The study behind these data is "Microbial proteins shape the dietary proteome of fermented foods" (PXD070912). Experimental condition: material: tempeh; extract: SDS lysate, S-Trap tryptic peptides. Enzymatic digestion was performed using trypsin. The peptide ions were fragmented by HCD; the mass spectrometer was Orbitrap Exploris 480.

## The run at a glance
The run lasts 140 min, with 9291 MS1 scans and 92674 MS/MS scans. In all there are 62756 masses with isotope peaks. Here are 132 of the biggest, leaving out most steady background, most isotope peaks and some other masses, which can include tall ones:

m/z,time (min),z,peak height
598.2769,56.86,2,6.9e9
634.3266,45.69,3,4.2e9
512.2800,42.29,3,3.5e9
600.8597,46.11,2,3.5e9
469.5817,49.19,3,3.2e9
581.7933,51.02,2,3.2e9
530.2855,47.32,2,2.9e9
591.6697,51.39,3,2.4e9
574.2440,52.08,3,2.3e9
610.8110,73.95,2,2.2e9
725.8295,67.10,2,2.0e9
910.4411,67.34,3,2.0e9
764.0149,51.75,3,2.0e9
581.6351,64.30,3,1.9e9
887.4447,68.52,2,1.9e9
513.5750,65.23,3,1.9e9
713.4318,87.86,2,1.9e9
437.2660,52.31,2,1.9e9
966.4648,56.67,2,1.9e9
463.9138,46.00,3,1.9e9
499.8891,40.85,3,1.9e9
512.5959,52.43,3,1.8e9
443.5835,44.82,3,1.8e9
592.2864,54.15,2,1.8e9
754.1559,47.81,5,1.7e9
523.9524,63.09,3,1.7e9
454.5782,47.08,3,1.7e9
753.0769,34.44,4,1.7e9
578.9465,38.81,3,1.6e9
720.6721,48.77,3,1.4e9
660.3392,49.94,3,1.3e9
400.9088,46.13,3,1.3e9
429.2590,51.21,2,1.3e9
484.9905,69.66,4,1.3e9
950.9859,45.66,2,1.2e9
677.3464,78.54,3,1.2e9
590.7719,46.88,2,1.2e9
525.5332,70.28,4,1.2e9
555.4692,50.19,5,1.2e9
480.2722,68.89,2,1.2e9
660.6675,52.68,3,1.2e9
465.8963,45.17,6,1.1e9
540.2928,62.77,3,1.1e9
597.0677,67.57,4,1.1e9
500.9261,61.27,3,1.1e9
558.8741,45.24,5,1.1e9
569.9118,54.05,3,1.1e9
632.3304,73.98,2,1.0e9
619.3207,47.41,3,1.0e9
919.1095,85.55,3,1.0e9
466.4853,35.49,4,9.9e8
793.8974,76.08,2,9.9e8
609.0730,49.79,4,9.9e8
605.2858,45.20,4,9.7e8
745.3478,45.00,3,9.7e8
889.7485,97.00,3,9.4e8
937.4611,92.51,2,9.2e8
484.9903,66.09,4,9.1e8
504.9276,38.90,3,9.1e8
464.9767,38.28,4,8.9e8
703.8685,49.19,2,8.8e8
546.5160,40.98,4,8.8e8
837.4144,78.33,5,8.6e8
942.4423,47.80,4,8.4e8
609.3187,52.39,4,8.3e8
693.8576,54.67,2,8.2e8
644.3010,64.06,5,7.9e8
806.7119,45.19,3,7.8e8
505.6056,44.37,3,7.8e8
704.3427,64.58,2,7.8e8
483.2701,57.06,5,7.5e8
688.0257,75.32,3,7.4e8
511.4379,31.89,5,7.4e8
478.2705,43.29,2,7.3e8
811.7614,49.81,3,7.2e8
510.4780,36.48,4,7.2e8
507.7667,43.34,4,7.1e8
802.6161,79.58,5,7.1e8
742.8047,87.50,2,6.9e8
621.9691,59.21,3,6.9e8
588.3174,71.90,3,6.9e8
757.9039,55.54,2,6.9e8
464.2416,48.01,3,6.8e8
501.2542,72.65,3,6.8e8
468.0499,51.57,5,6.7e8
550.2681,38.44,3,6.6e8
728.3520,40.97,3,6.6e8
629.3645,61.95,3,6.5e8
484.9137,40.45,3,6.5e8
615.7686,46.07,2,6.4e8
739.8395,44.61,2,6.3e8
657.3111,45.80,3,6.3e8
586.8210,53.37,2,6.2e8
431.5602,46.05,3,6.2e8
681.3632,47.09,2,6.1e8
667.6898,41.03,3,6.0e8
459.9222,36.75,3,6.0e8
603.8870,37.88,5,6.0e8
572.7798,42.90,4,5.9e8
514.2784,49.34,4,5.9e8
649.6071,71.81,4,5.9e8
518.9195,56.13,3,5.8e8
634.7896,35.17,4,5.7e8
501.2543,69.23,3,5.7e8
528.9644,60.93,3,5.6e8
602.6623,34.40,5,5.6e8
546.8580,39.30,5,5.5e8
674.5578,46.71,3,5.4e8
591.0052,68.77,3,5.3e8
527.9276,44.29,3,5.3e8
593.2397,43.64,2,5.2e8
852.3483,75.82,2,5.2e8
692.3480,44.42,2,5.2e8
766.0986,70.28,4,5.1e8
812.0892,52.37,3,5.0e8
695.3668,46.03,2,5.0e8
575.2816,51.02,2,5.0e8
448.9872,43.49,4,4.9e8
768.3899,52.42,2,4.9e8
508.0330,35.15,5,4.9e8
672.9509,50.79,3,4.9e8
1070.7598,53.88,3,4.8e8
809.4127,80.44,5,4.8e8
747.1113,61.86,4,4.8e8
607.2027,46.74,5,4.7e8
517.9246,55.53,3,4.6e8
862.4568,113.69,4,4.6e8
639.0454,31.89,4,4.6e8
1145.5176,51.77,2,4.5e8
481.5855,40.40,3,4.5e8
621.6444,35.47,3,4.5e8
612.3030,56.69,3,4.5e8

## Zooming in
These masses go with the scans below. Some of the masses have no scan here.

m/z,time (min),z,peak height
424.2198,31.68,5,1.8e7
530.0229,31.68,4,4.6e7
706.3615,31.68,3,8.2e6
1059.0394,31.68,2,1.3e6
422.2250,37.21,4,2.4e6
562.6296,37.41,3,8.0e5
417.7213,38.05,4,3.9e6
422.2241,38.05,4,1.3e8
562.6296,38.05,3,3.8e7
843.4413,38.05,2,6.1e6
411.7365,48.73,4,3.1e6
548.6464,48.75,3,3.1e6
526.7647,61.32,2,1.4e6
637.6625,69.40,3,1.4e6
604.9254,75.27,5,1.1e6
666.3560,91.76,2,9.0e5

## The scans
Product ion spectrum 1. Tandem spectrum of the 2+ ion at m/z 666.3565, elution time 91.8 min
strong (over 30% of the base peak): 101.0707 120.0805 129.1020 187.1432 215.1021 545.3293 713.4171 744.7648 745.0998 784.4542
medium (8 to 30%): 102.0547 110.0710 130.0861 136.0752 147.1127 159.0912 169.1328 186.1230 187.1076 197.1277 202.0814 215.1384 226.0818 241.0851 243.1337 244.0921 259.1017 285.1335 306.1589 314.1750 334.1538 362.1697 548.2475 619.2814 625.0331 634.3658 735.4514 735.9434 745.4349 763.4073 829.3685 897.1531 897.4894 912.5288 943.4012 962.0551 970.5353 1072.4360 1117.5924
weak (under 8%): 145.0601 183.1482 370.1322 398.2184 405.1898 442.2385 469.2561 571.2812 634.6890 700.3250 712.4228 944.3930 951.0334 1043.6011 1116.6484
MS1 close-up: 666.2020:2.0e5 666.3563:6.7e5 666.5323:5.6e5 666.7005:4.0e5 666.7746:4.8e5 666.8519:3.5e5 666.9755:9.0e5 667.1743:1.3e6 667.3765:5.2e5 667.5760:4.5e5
Marked peaks: 713.4171 [y7]; 784.4542 [y8]; 120.0805 [immonium F]; 129.1020 [y1-18]; 545.3293 [y5]; 215.1021 [b2]; 159.0912 [immonium W]; 362.1697 [b3]; 970.5353 [y9]; 187.1076 [a2]; 147.1127 [y1]; 548.2475 [b4]; 130.0861 [y1-17]; 1117.5924 [y10]; 619.2814 [b5]; 405.1898 [internal FWA]
Putative peptide: DVFWAPAPLTSK (prob. 0.99)

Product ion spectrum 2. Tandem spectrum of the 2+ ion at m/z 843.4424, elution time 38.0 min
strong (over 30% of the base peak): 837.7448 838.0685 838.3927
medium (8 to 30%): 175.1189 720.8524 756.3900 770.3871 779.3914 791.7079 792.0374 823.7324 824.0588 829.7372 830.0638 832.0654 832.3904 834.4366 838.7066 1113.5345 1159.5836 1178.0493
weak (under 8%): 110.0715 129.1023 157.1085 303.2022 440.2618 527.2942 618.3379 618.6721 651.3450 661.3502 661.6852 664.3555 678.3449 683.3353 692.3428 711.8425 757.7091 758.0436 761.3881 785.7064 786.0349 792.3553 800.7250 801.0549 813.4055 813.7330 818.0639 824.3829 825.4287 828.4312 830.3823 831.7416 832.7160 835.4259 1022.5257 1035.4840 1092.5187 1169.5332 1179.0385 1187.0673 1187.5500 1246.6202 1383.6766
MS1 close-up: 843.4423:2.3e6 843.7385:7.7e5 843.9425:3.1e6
Marked peaks: 834.4366 [p-18^2]; 770.3871 [b15^2]; 720.8524 [b14^2]; 1159.5836 [b11]; 303.2022 [y3]; 527.2942 [y5]; 1246.6202 [b12]; 440.2618 [y4]; 129.1023 [y1-18]; 1022.5257 [b10]; 692.3428 [b13^2]; 1383.6766 [b13]; 110.0715 [immonium H]; 664.3555 [y6]; 683.3353 [b13-18^2]; 761.3881 [b15-18^2]; 711.8425 [b14-18^2]
Putative peptide: SRVGFSTSSLHSHGVK (prob. 0.90)

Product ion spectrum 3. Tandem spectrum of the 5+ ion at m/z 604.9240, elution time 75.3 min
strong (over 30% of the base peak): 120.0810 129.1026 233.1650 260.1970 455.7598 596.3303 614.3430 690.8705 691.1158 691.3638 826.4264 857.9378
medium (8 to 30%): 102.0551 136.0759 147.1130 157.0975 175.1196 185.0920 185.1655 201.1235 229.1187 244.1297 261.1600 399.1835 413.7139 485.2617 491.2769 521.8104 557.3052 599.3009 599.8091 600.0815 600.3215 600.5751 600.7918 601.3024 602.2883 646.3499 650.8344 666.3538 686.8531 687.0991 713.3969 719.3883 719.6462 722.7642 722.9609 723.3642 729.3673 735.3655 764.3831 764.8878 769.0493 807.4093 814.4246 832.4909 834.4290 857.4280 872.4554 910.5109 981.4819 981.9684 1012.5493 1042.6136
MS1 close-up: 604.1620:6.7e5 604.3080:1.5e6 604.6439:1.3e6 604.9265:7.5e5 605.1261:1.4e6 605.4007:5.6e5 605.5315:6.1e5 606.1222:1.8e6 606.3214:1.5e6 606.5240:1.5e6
Marked peaks: 120.0810 [immonium F]; 129.1026 [y1-18]; 233.1650 [a2]; 260.1970 [y2]; 261.1600 [b2]; 102.0551 [immonium E]; 521.8104 [y9^2]; 136.0759 [immonium Y]; 981.4819 [b18-17^2]; 147.1130 [y1]; 1042.6136 [y9]
Putative peptide: FLVDKDGNVVDRYAPTTSPLSIEKDIK (prob. 0.60)

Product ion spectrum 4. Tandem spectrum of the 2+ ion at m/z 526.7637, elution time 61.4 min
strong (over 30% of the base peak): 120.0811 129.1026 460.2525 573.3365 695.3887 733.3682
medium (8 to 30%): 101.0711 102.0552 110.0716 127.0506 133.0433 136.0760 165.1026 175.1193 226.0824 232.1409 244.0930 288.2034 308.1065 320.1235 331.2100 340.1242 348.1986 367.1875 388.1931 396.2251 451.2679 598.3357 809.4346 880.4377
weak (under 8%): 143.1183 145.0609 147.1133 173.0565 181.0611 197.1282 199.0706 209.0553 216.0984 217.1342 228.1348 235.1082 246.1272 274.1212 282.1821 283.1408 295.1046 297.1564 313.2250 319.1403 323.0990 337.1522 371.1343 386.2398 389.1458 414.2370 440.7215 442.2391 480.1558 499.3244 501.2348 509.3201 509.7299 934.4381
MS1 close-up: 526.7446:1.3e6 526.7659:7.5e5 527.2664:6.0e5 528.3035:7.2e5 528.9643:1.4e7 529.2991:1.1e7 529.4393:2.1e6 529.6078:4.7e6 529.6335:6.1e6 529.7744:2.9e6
Marked peaks: 120.0811 [immonium F]; 695.3887 [y5]; 175.1193 [y1]; 102.0552 [a1]; 348.1986 [y5^2]; 451.2679 [y3]; 598.3357 [y4]; 226.0824 [b2-18]; 809.4346 [y6]; 244.0930 [b2]; 136.0760 [immonium Y]; 288.2034 [y2]; 340.1242 [b3-18]; 216.0984 [a2]
Putative peptide: ENNPFYLR (prob. 0.99)

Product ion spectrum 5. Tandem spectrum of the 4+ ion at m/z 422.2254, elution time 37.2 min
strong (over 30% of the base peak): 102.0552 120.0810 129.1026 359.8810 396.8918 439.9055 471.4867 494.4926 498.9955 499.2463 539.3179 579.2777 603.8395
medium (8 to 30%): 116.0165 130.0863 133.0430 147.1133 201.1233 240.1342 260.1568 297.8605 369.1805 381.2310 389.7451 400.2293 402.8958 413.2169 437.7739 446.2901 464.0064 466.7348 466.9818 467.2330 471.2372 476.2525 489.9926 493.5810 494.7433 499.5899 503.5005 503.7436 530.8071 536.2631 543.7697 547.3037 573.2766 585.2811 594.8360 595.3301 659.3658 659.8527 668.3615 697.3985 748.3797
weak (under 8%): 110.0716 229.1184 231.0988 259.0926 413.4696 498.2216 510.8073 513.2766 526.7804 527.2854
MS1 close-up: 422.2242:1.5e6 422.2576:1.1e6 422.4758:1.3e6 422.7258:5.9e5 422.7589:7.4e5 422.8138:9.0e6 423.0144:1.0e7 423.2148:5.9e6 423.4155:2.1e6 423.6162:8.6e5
Marked peaks: 129.1026 [y1-18]; 120.0810 [immonium F]; 476.2525 [y9^2]; 400.2293 [b4]; 147.1133 [y1]; 547.3037 [b5]; 130.0863 [y1-17]; 527.2854 [y5]; 110.0716 [immonium H]; 526.7804 [y10^2]
Putative peptide: SRVGFSTSSLHSHGVK (prob. 0.90)

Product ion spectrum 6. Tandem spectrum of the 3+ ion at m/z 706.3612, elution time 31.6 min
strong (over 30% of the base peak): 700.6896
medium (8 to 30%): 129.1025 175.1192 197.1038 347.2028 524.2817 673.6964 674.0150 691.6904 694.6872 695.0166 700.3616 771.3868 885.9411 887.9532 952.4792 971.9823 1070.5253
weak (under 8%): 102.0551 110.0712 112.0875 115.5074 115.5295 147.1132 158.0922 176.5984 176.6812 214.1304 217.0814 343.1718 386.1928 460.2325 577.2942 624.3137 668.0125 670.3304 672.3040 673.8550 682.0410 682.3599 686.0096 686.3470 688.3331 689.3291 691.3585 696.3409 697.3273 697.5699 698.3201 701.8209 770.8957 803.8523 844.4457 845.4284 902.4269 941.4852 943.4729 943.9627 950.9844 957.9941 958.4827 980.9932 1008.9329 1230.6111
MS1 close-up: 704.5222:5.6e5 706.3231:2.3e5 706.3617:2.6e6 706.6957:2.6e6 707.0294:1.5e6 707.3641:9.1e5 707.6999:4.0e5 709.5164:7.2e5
Marked peaks: 700.6896 [p-17^3]; 524.2817 [y9^2]; 700.3616 [p-18^3]; 952.4792 [y18^2]; 175.1192 [y1]; 885.9411 [b17^2]; 971.9823 [b19^2]; 1070.5253 [b11]; 347.2028 [y3]; 887.9532 [y17^2]; 197.1038 [b2-17]; 102.0551 [immonium E]; 214.1304 [b2]; 844.4457 [y16^2]; 770.8957 [b15^2]; 943.4729 [y18-18^2]; 577.2942 [y5]; 902.4269 [y8-17]; 673.8550 [y12^2]; 672.3040 [b7]; 343.1718 [b3]; 941.4852 [b10]; 386.1928 [b8^2]; 460.2325 [y8^2]; 1230.6111 [y11-17]; 217.0814 [internal ES]; 112.0875 [immonium R-17]; 943.9627 [y18-17^2]; 688.3331 [y6-18]; 624.3137 [y11^2]; 158.0922 [y1-17]
Putative peptide: GRESGGQVVAEKGRETETAR (prob. 0.99)

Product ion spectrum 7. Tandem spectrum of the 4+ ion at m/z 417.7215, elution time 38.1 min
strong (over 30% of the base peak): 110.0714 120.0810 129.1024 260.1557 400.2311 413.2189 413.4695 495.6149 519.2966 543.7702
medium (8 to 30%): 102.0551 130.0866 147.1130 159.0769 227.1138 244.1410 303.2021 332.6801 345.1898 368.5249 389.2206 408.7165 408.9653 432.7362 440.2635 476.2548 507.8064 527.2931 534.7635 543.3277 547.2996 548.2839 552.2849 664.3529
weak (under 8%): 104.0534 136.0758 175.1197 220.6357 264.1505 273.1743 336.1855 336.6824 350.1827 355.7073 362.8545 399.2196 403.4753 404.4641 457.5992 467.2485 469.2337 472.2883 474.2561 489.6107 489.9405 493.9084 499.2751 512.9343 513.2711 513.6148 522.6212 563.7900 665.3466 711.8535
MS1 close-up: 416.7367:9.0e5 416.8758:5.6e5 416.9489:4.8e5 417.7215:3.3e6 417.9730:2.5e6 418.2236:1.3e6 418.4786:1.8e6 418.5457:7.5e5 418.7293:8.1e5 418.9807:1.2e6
Marked peaks: 120.0810 [immonium F]; 400.2311 [b4]; 129.1024 [y1-18]; 110.0714 [immonium H]; 413.2189 [p-18^4]; 413.4695 [p-18^4 M+1]; 147.1130 [y1]; 476.2548 [y9^2]; 130.0866 [y1-17]; 244.1410 [b2]; 552.2849 [y11-18^2]; 547.2996 [b5]; 527.2931 [y5]; 332.6801 [y6^2]; 227.1138 [b2-17]; 432.7362 [y8^2]; 664.3529 [y6]; 303.2021 [y3]; 389.2206 [y7^2]; 440.2635 [y4]; 467.2485 [y9-18^2]; 350.1827 [b7-18^2]; 711.8535 [b14^2]; 264.1505 [y5^2]; 220.6357 [y4^2]
Putative peptide: SRVGFST[Dehydrated]SSLHSHGVK (prob. 0.40) or SRVGFS[Dehydrated]TSSLHSHGVK (prob. 0.30) or SRVGFSTS[Dehydrated]SLHSHGVK (prob. 0.15)
The peaks do not settle the modification site.

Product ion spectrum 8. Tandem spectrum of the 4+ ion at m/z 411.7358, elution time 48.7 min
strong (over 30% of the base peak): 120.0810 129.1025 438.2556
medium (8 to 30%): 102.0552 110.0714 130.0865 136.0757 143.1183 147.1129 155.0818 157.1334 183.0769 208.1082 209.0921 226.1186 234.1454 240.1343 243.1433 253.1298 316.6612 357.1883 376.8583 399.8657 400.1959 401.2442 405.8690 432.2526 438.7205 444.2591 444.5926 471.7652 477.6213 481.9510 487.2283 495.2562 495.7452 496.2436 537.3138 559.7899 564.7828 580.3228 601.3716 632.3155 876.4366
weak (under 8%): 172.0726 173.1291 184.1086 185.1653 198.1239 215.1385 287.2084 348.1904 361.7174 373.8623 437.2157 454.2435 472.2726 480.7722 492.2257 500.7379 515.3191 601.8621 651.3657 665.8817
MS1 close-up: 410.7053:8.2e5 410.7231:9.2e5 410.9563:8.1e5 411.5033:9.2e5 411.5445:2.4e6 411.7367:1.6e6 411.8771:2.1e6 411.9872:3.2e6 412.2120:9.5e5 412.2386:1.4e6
Marked peaks: 129.1025 [y1-18]; 147.1129 [y1]; 481.9510 [y12^3]; 537.3138 [y9^2]; 102.0552 [a1]; 130.0865 [y1-17]; 444.5926 [y11^3 M+1]; 444.2591 [y11^3]; 401.2442 [y10^3]; 471.7652 [y8-18^2]; 183.0769 [b2-18]; 665.8817 [y11^2]; 480.7722 [y8^2]; 287.2084 [y5^2]; 361.7174 [y12^4]
Putative peptide: EAIEKIEEEIKGKK (prob. 0.99)
Likely also present: NKNPFHFNSK (3+, m/z 411.54): 234.1454 [y2]; 243.1433 [b2]; 348.1904 [y3]; 357.1883 [b3]; 454.2435 [b4]; 495.2562 [y4]; 632.3155 [y5]; 876.4366 [y7]

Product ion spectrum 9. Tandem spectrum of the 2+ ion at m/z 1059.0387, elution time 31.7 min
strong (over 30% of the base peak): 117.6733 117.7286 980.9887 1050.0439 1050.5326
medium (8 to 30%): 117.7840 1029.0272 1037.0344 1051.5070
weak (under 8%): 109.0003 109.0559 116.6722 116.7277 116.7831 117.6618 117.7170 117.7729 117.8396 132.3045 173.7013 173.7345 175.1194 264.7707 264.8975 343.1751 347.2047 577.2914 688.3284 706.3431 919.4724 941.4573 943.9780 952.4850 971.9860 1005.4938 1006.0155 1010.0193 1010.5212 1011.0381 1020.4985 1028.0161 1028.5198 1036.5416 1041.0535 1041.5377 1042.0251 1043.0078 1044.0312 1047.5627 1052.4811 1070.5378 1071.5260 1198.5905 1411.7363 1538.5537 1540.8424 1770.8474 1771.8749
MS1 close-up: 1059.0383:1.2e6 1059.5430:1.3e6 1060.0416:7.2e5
The same neutral mass as scan 6, at another charge and at about the same time. The peaks in common include scan 6's b3, b11, b19^2, y1, y3, y5 and y18^2.
Marked peaks: 1050.5326 [p-17^2]; 1050.0439 [p-18^2]; 1070.5378 [b11]; 347.2047 [y3]; 1047.5627 [y9]; 971.9860 [b19^2]; 343.1751 [b3]; 706.3431 [y6]; 1411.7363 [b14]; 943.9780 [y18-17^2]; 577.2914 [y5]; 175.1194 [y1]; 952.4850 [y18^2]; 919.4724 [y8]; 688.3284 [y6-18]; 1770.8474 [b17]
Putative peptide: GRESGGQVVAEKGRETETAR (prob. 0.90)

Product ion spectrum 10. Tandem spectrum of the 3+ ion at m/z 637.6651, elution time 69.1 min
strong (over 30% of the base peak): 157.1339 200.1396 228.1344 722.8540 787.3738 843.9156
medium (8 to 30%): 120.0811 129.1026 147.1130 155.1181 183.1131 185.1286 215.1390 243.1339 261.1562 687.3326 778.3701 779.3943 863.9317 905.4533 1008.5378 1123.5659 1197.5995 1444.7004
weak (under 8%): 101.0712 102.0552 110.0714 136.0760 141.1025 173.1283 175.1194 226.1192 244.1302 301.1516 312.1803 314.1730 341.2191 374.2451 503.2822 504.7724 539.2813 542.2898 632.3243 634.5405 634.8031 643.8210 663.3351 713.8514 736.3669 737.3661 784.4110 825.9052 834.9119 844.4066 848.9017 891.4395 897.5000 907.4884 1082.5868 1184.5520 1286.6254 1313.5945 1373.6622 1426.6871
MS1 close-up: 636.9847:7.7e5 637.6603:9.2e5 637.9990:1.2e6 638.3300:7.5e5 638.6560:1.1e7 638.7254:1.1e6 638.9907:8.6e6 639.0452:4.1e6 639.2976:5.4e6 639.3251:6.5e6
Marked peaks: 157.1339 [a2]; 863.9317 [y16^2]; 1008.5378 [y8-17]; 185.1286 [b2]; 1197.5995 [y10]; 102.0552 [immonium E]; 784.4110 [y6]; 110.0714 [immonium H]; 175.1194 [y1]; 897.5000 [y7]; 1082.5868 [y9]; 504.7724 [y8-17^2]; 101.0712 [immonium Q]; 312.1803 [y2]; 542.2898 [y4]; 663.3351 [y11^2]
Putative peptide: AIGGSSLQDGQIELMVHR (prob. 0.99)
Likely also present: NILEASYDTKFEEINK (3+, m/z 638.65): 147.1130 [y1]; 228.1344 [b2]; 261.1562 [y2]; 341.2191 [b3]; 503.2822 [y4]; 632.3243 [y5]; 779.3943 [y6]; 907.4884 [y7]; 1123.5659 [y9]; 1286.6254 [y10]; 1373.6622 [y11]; 1444.7004 [y12]

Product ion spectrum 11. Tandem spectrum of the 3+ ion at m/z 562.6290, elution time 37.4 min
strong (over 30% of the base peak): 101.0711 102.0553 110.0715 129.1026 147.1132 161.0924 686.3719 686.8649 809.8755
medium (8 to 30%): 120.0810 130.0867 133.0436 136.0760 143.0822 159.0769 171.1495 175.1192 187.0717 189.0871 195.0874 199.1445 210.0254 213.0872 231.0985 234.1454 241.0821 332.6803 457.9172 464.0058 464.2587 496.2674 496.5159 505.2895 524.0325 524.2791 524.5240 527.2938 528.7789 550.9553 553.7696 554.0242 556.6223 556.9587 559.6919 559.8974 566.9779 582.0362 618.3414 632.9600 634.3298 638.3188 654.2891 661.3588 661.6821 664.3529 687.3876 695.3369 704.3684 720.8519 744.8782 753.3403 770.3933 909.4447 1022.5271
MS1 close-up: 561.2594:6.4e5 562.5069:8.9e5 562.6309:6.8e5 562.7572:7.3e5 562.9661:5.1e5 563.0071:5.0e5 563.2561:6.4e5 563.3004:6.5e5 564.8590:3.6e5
The same neutral mass as scan 2, in a different charge state. Recurring here: that scan's b10, b14^2, b15^2, y5 and y6.
Marked peaks: 129.1026 [y1-18]; 110.0715 [immonium H]; 147.1132 [y1]; 664.3529 [y6]; 130.0867 [y1-17]; 556.9587 [p-17^3]; 770.3933 [b15^2]; 120.0810 [immonium F]; 720.8519 [b14^2]; 527.2938 [y5]; 332.6803 [y6^2]; 556.6223 [p-18^3]; 909.4447 [b9]; 1022.5271 [b10]; 634.3298 [b6]
Putative peptide: SRVGFSTSSLHSHGVK (prob. 0.90)

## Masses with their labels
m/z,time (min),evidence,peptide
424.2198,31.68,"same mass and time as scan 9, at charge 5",GRESGGQVVAEKGRETETAR
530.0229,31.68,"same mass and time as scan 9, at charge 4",GRESGGQVVAEKGRETETAR
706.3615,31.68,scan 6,GRESGGQVVAEKGRETETAR
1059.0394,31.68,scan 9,GRESGGQVVAEKGRETETAR
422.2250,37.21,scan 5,SRVGFSTSSLHSHGVK
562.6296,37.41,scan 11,SRVGFSTSSLHSHGVK
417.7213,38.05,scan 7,SRVGFST[Dehydrated]SSLHSHGVK (site uncertain)
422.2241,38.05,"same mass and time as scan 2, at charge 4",SRVGFSTSSLHSHGVK
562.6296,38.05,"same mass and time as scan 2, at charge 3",SRVGFSTSSLHSHGVK
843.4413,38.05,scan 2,SRVGFSTSSLHSHGVK
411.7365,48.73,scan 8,EAIEKIEEEIKGKK
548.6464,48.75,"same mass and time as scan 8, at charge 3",EAIEKIEEEIKGKK
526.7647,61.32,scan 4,ENNPFYLR
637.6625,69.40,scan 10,AIGGSSLQDGQIELMVHR
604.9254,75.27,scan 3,FLVDKDGNVVDRYAPTTSPLSIEKDIK (uncertain)
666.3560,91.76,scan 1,DVFWAPAPLTSK